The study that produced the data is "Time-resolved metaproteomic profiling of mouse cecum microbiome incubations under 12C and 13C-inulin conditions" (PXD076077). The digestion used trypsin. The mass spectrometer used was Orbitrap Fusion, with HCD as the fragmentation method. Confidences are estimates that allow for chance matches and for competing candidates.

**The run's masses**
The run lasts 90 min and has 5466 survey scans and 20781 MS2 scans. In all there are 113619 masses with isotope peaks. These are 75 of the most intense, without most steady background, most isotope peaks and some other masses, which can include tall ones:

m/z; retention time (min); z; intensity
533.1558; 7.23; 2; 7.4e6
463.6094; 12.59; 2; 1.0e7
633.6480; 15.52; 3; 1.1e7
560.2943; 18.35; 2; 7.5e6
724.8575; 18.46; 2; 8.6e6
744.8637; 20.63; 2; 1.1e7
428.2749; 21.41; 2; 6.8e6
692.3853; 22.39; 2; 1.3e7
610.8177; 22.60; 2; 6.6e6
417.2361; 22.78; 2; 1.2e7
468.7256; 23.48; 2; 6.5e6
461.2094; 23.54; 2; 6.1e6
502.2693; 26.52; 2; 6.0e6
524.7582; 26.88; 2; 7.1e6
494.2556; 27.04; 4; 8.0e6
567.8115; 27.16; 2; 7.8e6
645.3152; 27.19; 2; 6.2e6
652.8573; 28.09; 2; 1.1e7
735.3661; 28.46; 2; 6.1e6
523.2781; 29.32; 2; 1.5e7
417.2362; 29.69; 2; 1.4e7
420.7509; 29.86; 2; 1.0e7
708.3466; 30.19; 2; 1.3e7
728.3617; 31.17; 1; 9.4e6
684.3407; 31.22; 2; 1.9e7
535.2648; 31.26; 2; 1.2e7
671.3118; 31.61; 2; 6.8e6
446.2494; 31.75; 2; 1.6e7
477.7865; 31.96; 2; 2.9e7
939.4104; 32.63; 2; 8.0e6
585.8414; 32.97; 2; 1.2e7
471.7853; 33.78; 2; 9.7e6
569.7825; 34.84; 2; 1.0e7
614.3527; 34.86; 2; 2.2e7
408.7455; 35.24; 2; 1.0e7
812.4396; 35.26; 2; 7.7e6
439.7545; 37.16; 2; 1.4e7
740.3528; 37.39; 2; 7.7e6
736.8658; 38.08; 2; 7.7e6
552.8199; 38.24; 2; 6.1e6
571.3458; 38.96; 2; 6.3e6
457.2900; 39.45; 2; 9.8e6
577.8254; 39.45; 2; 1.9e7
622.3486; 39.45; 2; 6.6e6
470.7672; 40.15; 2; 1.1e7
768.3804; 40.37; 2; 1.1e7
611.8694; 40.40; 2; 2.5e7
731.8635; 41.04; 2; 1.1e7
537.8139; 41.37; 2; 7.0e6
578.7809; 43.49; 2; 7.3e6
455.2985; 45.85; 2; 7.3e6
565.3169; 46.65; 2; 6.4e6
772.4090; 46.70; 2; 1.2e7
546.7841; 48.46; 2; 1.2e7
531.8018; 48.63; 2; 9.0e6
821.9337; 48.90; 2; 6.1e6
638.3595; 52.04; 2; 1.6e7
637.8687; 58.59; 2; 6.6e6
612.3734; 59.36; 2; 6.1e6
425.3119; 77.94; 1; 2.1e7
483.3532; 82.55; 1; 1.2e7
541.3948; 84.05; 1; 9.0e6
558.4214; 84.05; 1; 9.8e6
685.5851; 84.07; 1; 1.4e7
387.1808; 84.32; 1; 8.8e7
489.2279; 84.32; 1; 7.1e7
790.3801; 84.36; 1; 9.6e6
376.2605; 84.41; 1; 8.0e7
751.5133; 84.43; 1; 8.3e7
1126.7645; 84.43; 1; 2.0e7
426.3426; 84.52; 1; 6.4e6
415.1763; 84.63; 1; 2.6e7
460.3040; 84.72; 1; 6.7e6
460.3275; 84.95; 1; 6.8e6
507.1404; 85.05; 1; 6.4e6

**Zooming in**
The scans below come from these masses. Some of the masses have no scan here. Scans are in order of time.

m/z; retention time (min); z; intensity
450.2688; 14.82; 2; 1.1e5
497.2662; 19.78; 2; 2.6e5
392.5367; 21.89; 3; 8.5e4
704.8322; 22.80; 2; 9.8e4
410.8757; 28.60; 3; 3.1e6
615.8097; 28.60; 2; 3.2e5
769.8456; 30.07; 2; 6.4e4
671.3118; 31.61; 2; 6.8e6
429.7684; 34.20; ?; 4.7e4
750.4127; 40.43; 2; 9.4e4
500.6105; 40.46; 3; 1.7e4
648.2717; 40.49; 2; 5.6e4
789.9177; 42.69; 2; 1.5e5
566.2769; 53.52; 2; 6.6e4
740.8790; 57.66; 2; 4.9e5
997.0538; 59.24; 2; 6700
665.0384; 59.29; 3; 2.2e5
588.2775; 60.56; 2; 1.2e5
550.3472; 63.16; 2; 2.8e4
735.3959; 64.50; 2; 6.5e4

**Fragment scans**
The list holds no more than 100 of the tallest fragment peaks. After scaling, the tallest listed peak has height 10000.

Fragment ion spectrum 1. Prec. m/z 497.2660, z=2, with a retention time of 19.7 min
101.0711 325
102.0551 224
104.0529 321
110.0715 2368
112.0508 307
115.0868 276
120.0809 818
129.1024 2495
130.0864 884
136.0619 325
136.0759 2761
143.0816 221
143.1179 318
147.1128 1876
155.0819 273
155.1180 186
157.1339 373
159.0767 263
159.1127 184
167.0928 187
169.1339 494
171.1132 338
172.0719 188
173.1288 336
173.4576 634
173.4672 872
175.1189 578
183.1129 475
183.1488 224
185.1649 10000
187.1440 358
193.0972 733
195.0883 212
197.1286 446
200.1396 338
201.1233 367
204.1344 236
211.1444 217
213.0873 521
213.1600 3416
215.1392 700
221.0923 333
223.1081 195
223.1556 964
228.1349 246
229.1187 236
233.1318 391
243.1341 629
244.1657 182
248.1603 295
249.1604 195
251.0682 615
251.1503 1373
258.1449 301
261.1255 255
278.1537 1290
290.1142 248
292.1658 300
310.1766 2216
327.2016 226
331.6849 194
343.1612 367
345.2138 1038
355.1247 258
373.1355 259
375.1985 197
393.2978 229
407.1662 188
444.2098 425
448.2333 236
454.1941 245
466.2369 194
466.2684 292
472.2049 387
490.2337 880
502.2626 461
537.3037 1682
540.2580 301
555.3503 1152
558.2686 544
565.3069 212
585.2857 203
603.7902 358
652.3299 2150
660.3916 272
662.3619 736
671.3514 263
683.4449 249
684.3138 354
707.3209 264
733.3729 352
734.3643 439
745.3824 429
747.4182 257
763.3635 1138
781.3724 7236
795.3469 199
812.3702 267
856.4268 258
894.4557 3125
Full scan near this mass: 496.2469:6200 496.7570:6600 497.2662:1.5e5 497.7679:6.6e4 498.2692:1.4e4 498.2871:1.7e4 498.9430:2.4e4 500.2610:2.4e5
Matches:
1. VIEDAGVYK (prob. 0.50)
2. VLEDAGVYK (prob. 0.50)
Ions assigned for the leading candidate:
- imm E, 102.0551
- y1-H2O, 129.1024
- y1-NH3, 130.0864
- imm Y, 136.0759
- y1, 147.1128
- a2, 185.1649
- b2, 213.1600
- int(IE-CO), 215.1392
- int(AGV), 228.1349
- int(IE), 243.1341
- y2-H2O, 292.1658
- y2, 310.1766
- int(DAGV), 343.1612
- int(EDAG), 373.1355
- y4, 466.2684
- y5, 537.3037
- b6, 585.2857
- y6, 652.3299
- y7-H2O, 763.3635
- y7, 781.3724
- y8, 894.4557

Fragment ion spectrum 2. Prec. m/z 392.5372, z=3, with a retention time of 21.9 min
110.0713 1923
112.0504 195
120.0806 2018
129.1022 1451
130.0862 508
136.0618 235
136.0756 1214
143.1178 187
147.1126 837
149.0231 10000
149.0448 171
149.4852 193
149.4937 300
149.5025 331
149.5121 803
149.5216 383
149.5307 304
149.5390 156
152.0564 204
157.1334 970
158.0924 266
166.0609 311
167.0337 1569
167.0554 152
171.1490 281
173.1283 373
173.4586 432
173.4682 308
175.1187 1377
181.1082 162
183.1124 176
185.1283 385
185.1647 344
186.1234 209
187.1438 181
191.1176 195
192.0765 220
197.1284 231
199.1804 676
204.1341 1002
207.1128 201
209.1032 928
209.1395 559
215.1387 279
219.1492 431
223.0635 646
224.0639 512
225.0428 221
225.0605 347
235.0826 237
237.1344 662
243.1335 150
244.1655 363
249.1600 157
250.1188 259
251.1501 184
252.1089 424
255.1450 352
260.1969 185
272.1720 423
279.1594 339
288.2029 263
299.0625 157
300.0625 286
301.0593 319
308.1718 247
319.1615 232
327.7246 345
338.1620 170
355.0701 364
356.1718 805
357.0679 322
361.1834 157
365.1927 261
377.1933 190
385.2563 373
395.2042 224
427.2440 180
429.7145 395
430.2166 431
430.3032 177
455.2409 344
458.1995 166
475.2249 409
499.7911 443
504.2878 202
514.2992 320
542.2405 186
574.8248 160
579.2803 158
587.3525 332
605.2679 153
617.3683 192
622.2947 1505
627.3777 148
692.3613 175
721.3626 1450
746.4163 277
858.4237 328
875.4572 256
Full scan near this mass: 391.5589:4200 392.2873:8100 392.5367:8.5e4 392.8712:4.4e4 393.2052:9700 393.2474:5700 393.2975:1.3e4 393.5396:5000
Matches:
1. VFAHVFNGER (prob. 0.99)
Ions assigned:
- imm H, 110.0713
- imm F, 120.0806
- y1-NH3, 158.0924
- y1, 175.1187
- a2, 219.1492
- int(AHV), 308.1718
- int(FAH), 356.1718
- y3, 361.1834
- a4, 427.2440
- y7^2, 429.7145
- y7^2 iso1, 430.2166
- b4, 455.2409
- y4-NH3, 458.1995
- y4, 475.2249
- y5-NH3, 605.2679
- y5, 622.2947
- y6, 721.3626
- y7, 858.4237

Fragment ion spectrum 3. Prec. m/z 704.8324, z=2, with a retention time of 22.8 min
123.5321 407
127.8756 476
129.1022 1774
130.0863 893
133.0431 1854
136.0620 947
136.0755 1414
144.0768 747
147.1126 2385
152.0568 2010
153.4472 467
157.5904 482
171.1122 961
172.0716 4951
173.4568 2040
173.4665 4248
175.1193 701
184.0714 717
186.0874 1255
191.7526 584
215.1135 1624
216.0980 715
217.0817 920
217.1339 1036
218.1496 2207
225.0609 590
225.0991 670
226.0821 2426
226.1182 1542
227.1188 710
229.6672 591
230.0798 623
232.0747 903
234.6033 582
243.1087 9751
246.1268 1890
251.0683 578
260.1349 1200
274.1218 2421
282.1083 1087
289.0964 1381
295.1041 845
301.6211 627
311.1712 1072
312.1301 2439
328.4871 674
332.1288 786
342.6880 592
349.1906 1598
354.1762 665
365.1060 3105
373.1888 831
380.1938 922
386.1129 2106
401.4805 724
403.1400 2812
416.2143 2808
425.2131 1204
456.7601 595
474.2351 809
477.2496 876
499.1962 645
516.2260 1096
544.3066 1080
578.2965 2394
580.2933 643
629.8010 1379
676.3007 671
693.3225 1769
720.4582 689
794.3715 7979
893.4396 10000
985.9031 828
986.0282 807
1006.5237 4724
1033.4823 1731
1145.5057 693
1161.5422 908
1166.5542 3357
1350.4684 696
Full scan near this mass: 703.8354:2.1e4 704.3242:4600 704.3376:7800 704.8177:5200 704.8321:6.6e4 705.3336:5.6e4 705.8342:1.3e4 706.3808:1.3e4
Matches:
1. NGAC(cam)IVTDTQMAK (prob. 0.99)
Ions assigned:
- y1-H2O, 129.1022
- y1-NH3, 130.0863
- imm C(cam), 133.0431
- a2, 144.0768
- y1, 147.1126
- b2, 172.0716
- a3, 215.1135
- int(TD), 217.0817
- y2, 218.1496
- b3-H2O, 225.0991
- b3-NH3, 226.0821
- int(AC(cam)), 232.0747
- b3, 243.1087
- int(C(cam)I-CO), 246.1268
- int(C(cam)I), 274.1218
- int(GAC(cam)), 289.0964
- y3, 349.1906
- int(C(cam)IV), 373.1888
- b4-NH3, 386.1129
- b4, 403.1400
- int(C(cam)IVT), 474.2351
- y4, 477.2496
- b5-NH3, 499.1962
- b5, 516.2260
- y5, 578.2965
- y6-NH3, 676.3007
- y6, 693.3225
- y7, 794.3715
- y8, 893.4396
- y9, 1006.5237
- y10, 1166.5542

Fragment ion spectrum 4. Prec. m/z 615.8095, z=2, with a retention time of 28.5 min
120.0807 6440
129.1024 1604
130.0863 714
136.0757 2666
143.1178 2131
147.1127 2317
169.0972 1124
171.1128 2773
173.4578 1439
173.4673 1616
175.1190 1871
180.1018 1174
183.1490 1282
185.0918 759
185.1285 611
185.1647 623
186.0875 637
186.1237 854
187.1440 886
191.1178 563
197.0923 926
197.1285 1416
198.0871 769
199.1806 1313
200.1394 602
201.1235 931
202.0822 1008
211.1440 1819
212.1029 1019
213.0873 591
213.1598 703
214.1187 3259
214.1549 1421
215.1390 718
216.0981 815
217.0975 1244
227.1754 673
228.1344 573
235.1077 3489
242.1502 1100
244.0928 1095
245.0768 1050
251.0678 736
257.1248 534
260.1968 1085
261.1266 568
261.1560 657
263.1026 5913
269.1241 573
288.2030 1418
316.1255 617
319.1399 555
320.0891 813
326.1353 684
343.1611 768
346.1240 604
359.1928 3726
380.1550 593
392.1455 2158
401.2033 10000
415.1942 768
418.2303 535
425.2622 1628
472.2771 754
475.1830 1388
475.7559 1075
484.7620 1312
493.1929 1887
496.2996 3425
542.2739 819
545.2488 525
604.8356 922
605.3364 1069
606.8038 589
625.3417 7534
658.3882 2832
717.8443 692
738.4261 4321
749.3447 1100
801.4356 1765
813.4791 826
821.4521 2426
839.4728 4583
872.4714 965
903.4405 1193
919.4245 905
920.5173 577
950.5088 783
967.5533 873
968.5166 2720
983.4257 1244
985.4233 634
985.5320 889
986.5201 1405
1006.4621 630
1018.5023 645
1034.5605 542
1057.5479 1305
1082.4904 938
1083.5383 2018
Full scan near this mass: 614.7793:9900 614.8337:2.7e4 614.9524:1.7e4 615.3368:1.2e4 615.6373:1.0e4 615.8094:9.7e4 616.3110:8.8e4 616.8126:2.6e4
Matches:
1. FDETIEAHIR (prob. 0.99)
Ions assigned:
- imm F, 120.0807
- y1, 175.1190
- a2, 235.1077
- b2, 263.1026
- y2, 288.2030
- int(DET), 346.1240
- b3, 392.1455
- y3, 425.2622
- b4-H2O, 475.1830
- y8-H2O^2, 475.7559
- y8^2, 484.7620
- b4, 493.1929
- y4, 496.2996
- y9^2, 542.2739
- prec-H2O^2, 606.8038
- y5, 625.3417
- y6, 738.4261
- y7, 839.4728
- y8-H2O, 950.5088
- y8, 968.5166
- y9, 1083.5383

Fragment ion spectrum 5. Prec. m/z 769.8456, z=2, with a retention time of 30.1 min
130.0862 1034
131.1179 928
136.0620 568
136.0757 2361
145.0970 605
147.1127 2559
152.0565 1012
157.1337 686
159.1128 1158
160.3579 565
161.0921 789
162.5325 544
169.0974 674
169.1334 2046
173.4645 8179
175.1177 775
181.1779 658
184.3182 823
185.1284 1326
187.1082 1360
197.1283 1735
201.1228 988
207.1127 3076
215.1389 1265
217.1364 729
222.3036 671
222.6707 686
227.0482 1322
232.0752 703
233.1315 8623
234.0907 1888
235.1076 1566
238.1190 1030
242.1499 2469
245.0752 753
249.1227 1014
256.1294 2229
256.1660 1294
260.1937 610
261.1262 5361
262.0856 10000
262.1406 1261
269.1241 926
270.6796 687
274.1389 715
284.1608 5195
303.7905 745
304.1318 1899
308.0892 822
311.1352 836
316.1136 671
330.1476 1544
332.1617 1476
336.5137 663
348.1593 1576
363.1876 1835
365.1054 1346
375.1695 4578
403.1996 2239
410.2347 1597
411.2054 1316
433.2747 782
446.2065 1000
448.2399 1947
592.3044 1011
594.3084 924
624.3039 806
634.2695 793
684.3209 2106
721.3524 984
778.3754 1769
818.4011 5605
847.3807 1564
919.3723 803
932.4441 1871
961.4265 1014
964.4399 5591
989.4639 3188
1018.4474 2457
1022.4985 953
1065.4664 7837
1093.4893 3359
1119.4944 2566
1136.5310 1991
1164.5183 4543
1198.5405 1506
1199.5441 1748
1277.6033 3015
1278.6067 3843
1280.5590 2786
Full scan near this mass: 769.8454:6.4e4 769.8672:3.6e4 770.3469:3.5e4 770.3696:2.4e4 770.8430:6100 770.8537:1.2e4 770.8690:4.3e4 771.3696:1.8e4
Matches:
1. TC(cam)LAEGEGC(cam)LSVDK (prob. 0.99)
Ions assigned:
- y1-NH3, 130.0862
- y1, 147.1127
- a2, 234.0907
- b2, 262.0856
- y2, 262.1406
- int(EGE), 316.1136
- b3, 375.1695
- b4, 446.2065
- y4, 448.2399
- y6, 721.3524
- y7, 778.3754
- y9, 964.4399
- y10, 1093.4893
- y11, 1164.5183
- y12, 1277.6033
- y12 iso1, 1278.6067

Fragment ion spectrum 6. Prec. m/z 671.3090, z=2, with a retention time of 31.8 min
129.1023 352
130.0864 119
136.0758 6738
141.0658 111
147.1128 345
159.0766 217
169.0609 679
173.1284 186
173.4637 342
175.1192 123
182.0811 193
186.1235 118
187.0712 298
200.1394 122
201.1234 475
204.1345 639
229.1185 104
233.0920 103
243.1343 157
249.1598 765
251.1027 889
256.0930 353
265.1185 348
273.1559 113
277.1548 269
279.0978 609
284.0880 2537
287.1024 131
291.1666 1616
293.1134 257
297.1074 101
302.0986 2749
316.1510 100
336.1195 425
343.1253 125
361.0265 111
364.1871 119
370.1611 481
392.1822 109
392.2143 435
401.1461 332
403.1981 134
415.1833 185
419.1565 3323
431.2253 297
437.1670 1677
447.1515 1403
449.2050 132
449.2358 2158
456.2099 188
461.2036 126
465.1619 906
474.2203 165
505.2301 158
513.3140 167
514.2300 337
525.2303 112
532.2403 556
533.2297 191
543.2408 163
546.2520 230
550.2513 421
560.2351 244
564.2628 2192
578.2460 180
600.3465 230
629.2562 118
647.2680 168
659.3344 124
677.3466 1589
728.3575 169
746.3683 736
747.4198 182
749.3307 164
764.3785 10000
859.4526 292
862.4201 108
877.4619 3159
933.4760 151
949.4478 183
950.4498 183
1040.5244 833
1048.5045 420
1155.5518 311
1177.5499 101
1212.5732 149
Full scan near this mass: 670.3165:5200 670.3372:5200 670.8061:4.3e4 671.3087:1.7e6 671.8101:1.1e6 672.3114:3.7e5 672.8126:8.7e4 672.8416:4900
Matches:
1. EGDYLSLDGSTGK (prob. 0.75)
2. EGDYISLDGSTGK (prob. 0.20)
Ions assigned for the leading candidate:
- y1-H2O, 129.1023
- y1-NH3, 130.0864
- imm Y, 136.0758
- y1, 147.1128
- a2, 159.0766
- b2-H2O, 169.0609
- int(LS-CO), 173.1284
- y2-H2O, 186.1235
- b2, 187.0712
- int(LS), 201.1234
- y2, 204.1345
- int(LD), 229.1185
- int(YL-CO), 249.1598
- int(DY-CO), 251.1027
- int(YL), 277.1548
- int(DY), 279.0978
- b3-H2O, 284.0880
- b3, 302.0986
- int(SLD), 316.1510
- int(GDY), 336.1195
- int(YLS), 364.1871
- int(DYL), 392.1822
- y4, 392.2143
- y5-H2O, 431.2253
- a4, 437.1670
- b4-H2O, 447.1515
- int(GDYL), 449.2050
- y5, 449.2358
- b4, 465.1619
- y6-H2O, 546.2520
- a5, 550.2513
- b5-H2O, 560.2351
- y6, 564.2628
- b5, 578.2460
- b6-H2O, 647.2680
- y7-H2O, 659.3344
- y7, 677.3466
- y8-H2O, 746.3683
- y8, 764.3785
- y9-H2O, 859.4526
- y9, 877.4619
- y10, 1040.5244
- y11, 1155.5518
- y12, 1212.5732

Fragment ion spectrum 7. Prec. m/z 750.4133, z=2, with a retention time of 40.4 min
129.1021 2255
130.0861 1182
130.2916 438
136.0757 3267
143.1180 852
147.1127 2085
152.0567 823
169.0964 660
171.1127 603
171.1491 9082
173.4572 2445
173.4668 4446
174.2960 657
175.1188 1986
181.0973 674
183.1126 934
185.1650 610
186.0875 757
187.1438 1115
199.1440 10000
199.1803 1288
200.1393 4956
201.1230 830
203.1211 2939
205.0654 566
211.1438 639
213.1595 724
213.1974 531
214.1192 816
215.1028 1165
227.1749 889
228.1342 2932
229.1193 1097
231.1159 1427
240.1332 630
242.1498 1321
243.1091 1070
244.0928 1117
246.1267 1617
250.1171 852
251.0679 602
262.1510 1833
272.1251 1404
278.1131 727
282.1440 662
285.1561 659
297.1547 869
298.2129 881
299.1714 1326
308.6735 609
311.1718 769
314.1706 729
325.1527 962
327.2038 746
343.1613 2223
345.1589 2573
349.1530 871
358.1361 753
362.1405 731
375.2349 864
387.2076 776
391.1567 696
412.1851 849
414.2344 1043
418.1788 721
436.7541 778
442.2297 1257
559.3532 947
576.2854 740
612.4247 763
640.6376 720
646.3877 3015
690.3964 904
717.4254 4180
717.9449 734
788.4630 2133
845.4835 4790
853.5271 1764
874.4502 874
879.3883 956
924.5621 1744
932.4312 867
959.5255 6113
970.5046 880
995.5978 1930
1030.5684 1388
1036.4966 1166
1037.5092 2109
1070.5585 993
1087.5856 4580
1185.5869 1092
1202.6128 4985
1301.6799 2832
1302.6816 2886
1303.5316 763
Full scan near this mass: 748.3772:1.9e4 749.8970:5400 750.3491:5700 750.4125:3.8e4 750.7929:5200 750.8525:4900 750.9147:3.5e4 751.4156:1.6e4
Matches:
1. VVVDGANGAASALISR (prob. 0.99)
Ions assigned:
- a2, 171.1491
- y1, 175.1188
- int(IS-H2O), 183.1126
- int(AN), 186.0875
- b2, 199.1440
- int(LI-CO), 199.1803
- int(IS), 201.1230
- int(VD), 215.1028
- int(LI), 227.1749
- int(GAN), 243.1091
- int(DGA), 244.0928
- y2, 262.1510
- int(VDG), 272.1251
- b3, 298.2129
- int(VVD), 314.1706
- int(VDGA), 343.1613
- int(DGAN), 358.1361
- y3, 375.2349
- y5, 559.3532
- y6, 646.3877
- y7, 717.4254
- y8, 788.4630
- y9, 845.4835
- y10, 959.5255
- y11, 1030.5684
- y12-NH3, 1070.5585
- y12, 1087.5856
- y13-NH3, 1185.5869
- y13, 1202.6128
- y14, 1301.6799
- y14 iso1, 1302.6816

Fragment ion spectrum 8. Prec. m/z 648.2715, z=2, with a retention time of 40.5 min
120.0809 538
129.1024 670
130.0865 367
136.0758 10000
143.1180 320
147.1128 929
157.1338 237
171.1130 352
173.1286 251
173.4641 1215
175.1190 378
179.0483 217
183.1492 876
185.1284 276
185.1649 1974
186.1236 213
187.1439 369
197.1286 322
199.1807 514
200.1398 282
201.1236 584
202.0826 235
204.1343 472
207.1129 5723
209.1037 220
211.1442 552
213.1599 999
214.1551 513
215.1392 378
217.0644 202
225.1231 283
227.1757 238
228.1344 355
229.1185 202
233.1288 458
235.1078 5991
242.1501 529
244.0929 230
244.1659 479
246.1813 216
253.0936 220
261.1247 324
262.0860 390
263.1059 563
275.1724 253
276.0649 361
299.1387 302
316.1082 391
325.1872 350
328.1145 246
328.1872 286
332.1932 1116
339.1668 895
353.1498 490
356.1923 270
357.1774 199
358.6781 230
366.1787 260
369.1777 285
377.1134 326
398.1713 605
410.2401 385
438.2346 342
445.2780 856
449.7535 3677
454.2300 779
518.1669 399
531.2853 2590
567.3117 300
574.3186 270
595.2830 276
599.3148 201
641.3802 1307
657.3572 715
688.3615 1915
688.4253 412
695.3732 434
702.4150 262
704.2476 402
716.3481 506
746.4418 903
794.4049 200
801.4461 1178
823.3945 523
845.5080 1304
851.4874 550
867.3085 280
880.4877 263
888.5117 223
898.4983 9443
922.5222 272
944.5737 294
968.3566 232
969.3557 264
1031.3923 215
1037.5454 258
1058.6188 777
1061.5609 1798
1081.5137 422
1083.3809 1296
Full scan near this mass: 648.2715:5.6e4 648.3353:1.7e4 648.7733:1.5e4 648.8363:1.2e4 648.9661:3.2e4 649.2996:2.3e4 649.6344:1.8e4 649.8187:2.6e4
Matches:
1. VLDTYWSDHC(cam) (prob. 0.40)
2. VIDTYWSDHC(cam) (prob. 0.40)
3. another sequence or form (prob. 0.20)
Ions assigned for the leading candidate:
- imm Y, 136.0758
- y1, 179.0483
- a2, 185.1649
- b2, 213.1599
- y2, 316.1082
- b3, 328.1872
- y4, 518.1669
- y5, 704.2476
- y6, 867.3085
- y7, 968.3566
- y7 iso1, 969.3557
- y8, 1083.3809

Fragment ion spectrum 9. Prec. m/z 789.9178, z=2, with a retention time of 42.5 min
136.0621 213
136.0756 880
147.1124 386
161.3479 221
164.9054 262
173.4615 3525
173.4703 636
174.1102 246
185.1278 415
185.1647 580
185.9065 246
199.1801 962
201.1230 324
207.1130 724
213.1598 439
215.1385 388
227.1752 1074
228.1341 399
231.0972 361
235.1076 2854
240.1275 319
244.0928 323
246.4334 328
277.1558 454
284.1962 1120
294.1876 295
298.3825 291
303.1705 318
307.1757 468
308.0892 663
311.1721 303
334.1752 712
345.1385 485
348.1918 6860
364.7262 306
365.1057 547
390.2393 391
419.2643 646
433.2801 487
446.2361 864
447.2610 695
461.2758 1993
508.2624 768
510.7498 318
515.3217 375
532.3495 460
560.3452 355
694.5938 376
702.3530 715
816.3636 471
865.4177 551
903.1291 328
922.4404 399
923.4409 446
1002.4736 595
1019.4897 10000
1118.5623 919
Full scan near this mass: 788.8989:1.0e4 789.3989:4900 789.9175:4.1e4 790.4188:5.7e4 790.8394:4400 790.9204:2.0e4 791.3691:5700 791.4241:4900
Matches:
1. AYILVPGYGAQGGQGK (prob. 0.99)
Ions assigned:
- imm Y, 136.0756
- y1, 147.1124
- int(LV-CO), 185.1647
- int(IL-CO), 199.1801
- a2, 207.1130
- int(LV), 213.1598
- int(IL), 227.1752
- b2, 235.1076
- int(YI), 277.1558
- b3, 348.1918
- int(YIL), 390.2393
- a4, 433.2801
- y5, 446.2361
- b4, 461.2758
- a5, 532.3495
- b5, 560.3452
- y8, 702.3530
- y9, 865.4177
- y10, 922.4404
- y10 iso1, 923.4409
- y11, 1019.4897
- y12, 1118.5623

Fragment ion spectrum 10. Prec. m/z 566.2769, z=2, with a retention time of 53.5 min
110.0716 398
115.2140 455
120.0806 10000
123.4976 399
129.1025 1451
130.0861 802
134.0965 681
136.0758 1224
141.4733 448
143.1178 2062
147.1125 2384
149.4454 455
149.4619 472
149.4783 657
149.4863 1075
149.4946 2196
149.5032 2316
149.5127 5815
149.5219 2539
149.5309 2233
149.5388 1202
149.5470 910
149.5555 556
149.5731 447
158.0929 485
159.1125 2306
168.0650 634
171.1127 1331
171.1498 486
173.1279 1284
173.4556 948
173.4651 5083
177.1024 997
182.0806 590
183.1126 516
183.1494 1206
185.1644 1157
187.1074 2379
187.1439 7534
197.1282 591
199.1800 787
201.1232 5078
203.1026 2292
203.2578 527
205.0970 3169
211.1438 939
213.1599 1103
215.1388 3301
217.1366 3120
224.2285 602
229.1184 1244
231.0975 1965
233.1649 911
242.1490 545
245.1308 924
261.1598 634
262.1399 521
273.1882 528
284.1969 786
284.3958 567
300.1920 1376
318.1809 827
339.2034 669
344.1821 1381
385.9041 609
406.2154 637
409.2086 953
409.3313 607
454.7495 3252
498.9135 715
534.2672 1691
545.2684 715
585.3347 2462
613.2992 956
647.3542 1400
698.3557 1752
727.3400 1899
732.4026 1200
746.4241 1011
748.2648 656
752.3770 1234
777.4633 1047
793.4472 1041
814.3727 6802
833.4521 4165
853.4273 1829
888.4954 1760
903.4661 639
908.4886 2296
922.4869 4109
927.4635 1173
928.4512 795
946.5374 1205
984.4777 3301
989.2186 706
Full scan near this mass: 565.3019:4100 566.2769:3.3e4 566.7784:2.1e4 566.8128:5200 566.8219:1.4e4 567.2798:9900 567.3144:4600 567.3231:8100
Matches:
1. FGISNGFFDK (prob. 0.99)
Ions assigned:
- imm F, 120.0806
- y1-H2O, 129.1025
- y1-NH3, 130.0861
- y1, 147.1125
- a2, 177.1024
- b2, 205.0970
- y2, 262.1399
- b3, 318.1809
- y3, 409.2086
- y5, 613.2992
- y6, 727.3400
- y7, 814.3727
- y8, 927.4635
- y9, 984.4777
Likely also present: SVLSVLGAC(cam)VK/2 at m/z 566.82, with b2 187.1074, b3 300.1920, y5 534.2672, y6 647.3542, y7 746.4241, y8 833.4521, y9 946.5374

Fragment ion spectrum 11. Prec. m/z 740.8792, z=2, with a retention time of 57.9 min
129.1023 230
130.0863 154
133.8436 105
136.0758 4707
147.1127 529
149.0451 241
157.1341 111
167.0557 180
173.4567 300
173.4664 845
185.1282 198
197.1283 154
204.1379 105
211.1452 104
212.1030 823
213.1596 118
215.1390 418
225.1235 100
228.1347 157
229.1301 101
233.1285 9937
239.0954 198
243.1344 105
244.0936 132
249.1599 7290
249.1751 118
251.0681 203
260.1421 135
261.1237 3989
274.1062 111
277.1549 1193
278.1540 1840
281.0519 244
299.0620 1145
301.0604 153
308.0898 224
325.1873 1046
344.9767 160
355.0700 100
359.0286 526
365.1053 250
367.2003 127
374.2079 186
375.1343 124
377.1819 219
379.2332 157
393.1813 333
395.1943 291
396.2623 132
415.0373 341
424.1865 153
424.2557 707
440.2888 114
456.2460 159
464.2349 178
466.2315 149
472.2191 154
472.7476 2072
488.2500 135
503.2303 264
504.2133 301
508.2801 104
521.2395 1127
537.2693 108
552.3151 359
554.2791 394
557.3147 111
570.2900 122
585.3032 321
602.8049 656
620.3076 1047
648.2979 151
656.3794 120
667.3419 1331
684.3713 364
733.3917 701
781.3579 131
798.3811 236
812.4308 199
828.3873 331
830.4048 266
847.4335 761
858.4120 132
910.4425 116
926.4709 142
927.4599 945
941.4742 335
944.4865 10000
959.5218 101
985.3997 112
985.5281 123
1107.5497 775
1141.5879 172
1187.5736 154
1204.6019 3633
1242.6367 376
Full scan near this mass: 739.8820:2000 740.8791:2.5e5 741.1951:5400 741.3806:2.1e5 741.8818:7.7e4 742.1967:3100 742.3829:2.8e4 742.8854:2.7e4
Matches:
1. YIPYPNLVQDMK (prob. 0.99)
Ions assigned:
- y1-H2O, 129.1023
- y1-NH3, 130.0863
- imm Y, 136.0758
- y1, 147.1127
- int(IP), 211.1452
- int(PN), 212.1030
- int(LV), 213.1596
- int(NL), 228.1347
- int(QD), 244.0936
- a2, 249.1599
- y2-H2O, 260.1421
- y2-NH3, 261.1237
- b2, 277.1549
- y2, 278.1540
- int(PNL), 325.1873
- y6^2, 367.2003
- b3, 374.2079
- int(QDM), 375.1343
- y3, 393.1813
- int(PNLV), 424.2557
- int(LVQD), 456.2460
- y8-NH3^2, 464.2349
- int(PYPN), 472.2191
- y8^2, 472.7476
- int(YPNL), 488.2500
- y4-H2O, 503.2303
- y4-NH3, 504.2133
- y4, 521.2395
- b4, 537.2693
- int(PNLVQ), 552.3151
- y9^2, 554.2791
- int(PYPNL), 585.3032
- y10^2, 602.8049
- y5, 620.3076
- int(PNLVQD), 667.3419
- int(PYPNLV), 684.3713
- y6, 733.3917
- y7-NH3, 830.4048
- y7, 847.4335
- y8-H2O, 926.4709
- y8-NH3, 927.4599
- y8, 944.4865
- y9, 1107.5497
- y10-NH3, 1187.5736
- y10, 1204.6019

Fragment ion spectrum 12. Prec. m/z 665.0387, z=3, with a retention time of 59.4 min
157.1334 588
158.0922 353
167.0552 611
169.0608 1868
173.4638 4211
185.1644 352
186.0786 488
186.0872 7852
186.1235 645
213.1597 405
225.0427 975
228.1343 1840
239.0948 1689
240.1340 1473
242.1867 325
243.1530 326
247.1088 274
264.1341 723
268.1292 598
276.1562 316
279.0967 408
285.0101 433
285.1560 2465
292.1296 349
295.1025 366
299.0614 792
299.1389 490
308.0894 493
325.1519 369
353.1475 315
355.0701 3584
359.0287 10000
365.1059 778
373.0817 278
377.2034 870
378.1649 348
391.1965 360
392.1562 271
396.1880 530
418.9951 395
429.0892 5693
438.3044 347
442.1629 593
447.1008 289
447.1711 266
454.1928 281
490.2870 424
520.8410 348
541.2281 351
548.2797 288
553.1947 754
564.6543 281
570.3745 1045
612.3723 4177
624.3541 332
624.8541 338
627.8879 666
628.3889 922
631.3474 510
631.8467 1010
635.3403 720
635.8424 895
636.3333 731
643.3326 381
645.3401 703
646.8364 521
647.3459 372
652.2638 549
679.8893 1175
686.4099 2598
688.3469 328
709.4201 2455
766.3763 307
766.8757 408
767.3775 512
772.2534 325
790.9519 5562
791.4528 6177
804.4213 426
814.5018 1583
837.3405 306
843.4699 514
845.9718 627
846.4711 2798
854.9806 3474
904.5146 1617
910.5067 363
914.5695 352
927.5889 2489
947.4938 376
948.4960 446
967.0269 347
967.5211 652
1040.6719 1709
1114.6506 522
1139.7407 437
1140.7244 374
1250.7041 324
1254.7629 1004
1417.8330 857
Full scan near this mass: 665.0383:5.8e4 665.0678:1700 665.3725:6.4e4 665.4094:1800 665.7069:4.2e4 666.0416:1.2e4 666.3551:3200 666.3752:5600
Matches:
1. ANVQYYDVILKPVITEK (prob. 0.99)
Ions assigned:
- a2, 158.0922
- b2-NH3, 169.0608
- b2, 186.0872
- b3-NH3, 268.1292
- y2, 276.1562
- b3, 285.1560
- y3, 377.2034
- int(YDV), 378.1649
- int(VQY), 391.1965
- b4-NH3, 396.1880
- int(LKPV), 438.3044
- int(YYD), 442.1629
- y4, 490.2870
- y9^2, 520.8410
- int(YYDV), 541.2281
- y10^2, 570.3745
- y11^2, 627.8879
- y11^2 iso1, 628.3889
- y6, 686.4099
- y12^2, 709.4201
- y13^2, 790.9519
- y13^2 iso1, 791.4528
- y7, 814.5018
- b7-NH3, 837.3405
- y14-H2O^2, 845.9718
- y14-NH3^2, 846.4711
- y14^2, 854.9806
- y15^2, 904.5146
- y8, 927.5889
- y9, 1040.6719
- y10, 1139.7407
- y11, 1254.7629
- y12, 1417.8330

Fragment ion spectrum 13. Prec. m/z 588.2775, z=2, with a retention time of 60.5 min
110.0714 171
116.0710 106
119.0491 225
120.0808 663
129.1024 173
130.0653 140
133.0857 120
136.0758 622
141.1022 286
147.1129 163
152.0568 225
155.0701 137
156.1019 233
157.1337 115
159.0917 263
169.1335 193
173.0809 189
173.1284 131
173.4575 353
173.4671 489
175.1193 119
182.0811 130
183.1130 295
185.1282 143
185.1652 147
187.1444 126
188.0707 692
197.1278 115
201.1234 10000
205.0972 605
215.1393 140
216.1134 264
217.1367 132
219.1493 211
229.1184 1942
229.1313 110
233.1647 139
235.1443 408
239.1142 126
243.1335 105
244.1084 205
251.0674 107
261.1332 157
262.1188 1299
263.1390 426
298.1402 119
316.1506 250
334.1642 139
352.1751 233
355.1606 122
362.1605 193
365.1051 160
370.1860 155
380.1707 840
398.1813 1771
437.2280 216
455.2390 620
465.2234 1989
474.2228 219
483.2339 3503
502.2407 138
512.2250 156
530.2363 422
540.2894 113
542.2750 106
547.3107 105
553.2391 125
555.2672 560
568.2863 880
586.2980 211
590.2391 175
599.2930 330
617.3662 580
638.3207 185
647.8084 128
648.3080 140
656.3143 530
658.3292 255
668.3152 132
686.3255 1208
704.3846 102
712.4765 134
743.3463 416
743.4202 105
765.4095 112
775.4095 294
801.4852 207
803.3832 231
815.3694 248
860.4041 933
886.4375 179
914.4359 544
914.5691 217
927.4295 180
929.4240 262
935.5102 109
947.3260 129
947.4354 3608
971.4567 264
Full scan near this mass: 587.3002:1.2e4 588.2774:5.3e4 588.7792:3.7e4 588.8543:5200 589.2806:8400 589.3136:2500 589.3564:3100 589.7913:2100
Matches:
1. DISGFTHGVGW (prob. 0.99)
Ions assigned:
- imm H, 110.0714
- imm F, 120.0808
- imm W, 159.0917
- a2, 201.1234
- y1, 205.0972
- b2, 229.1184
- int(TH), 239.1142
- y2-H2O, 244.1084
- y2, 262.1188
- b3-H2O, 298.1402
- b3, 316.1506
- b4-H2O, 355.1606
- y9^2, 474.2228
- y5, 555.2672
- y6, 656.3143
- y7, 803.3832
- b8, 815.3694
- y8, 860.4041
- a9, 886.4375
- b9, 914.4359
- y9-H2O, 929.4240
- y9, 947.4354
- b10, 971.4567

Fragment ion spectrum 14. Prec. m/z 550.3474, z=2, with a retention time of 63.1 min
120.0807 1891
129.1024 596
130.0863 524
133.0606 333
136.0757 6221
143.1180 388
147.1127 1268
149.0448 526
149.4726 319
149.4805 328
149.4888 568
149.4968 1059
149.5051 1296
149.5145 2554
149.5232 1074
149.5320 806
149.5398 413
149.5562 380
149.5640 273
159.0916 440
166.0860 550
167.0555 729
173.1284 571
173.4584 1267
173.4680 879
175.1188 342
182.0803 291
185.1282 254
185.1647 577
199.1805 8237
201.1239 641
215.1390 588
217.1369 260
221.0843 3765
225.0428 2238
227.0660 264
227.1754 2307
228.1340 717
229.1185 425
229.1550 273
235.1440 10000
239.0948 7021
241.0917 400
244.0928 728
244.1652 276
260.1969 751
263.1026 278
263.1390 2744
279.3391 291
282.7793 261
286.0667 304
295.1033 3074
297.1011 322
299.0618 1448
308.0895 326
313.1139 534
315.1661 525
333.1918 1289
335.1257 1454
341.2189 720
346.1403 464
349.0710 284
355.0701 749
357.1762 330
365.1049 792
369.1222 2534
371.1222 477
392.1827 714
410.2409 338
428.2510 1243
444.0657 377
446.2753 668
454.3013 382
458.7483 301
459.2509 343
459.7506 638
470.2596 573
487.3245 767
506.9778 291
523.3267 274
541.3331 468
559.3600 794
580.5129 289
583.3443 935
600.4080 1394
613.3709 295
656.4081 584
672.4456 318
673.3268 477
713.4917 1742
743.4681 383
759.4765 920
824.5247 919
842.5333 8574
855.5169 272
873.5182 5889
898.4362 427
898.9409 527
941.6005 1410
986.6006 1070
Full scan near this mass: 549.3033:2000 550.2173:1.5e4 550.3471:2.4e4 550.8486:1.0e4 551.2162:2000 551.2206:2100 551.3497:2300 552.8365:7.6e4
Matches:
1. IINSILLWK (prob. 0.99)
Ions assigned:
- y1-H2O, 129.1024
- y1-NH3, 130.0863
- y1, 147.1127
- imm W, 159.0916
- a2, 199.1805
- b2, 227.1754
- int(INS), 315.1661
- y2, 333.1918
- b3, 341.2189
- b4-H2O, 410.2409
- b4, 428.2510
- y3, 446.2753
- b5-H2O, 523.3267
- b5, 541.3331
- y4, 559.3600
- y5, 672.4456
- y6, 759.4765
- y7, 873.5182
- y8, 986.6006

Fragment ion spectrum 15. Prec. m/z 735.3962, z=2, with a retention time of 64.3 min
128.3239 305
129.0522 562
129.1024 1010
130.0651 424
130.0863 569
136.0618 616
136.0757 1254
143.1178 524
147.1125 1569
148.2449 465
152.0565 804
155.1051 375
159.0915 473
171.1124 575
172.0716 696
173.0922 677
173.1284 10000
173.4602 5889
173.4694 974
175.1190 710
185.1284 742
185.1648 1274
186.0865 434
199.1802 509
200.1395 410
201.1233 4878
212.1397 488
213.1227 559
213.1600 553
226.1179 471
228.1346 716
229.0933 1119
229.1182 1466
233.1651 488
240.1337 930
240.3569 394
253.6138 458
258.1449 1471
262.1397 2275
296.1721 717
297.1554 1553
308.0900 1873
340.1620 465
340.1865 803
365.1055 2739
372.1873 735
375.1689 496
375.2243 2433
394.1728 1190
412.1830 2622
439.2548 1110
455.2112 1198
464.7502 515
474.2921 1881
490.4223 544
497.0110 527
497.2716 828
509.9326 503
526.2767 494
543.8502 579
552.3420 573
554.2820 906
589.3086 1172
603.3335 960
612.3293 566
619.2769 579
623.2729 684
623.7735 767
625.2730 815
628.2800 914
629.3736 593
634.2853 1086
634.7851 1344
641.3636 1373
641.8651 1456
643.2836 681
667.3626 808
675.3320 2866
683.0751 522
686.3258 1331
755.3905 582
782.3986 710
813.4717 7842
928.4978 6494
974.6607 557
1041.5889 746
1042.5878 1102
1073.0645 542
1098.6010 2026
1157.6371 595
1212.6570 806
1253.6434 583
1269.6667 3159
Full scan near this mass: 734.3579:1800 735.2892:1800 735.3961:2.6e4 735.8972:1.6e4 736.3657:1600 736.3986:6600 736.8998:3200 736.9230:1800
Matches:
1. SLGNGIDPLEVIDK (prob. 0.99)
Ions assigned:
- y1-H2O, 129.1024
- y1-NH3, 130.0863
- int(LG-CO), 143.1178
- y1, 147.1125
- int(LG), 171.1124
- int(GN), 172.0716
- a2, 173.1284
- int(VI-CO), 185.1648
- b2, 201.1233
- int(VI), 213.1600
- int(GNG), 229.0933
- int(ID), 229.1182
- b3-H2O, 240.1337
- b3, 258.1449
- y2, 262.1397
- int(PLE), 340.1865
- b4, 372.1873
- y3, 375.2243
- b5-NH3, 412.1830
- int(IDPL), 439.2548
- int(DPLE), 455.2112
- y8^2, 464.7502
- y4, 474.2921
- int(PLEVI), 552.3420
- y5, 603.3335
- int(PLEVID), 667.3626
- y7, 813.4717
- y8, 928.4978
- y9, 1041.5889
- y10, 1098.6010
- y11, 1212.6570
- y12, 1269.6667

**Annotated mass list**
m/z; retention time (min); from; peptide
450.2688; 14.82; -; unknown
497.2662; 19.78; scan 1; VIEDAGVYK (I or L uncertain)
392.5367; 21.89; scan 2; VFAHVFNGER
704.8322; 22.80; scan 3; NGAC(cam)IVTDTQMAK
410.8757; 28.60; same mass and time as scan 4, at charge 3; FDETIEAHIR
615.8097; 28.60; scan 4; FDETIEAHIR
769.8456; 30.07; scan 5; TC(cam)LAEGEGC(cam)LSVDK
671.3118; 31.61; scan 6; EGDYLSLDGSTGK (I or L uncertain)
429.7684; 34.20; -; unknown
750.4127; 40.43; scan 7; VVVDGANGAASALISR
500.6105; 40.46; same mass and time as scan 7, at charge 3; VVVDGANGAASALISR
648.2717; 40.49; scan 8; VLDTYWSDHC(cam) (only a guess)
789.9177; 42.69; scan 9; AYILVPGYGAQGGQGK
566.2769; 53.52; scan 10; FGISNGFFDK
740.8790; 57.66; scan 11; YIPYPNLVQDMK
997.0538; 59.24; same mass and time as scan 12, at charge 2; ANVQYYDVILKPVITEK
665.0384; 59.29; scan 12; ANVQYYDVILKPVITEK
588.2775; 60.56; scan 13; DISGFTHGVGW
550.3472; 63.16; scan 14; IINSILLWK
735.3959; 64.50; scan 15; SLGNGIDPLEVIDK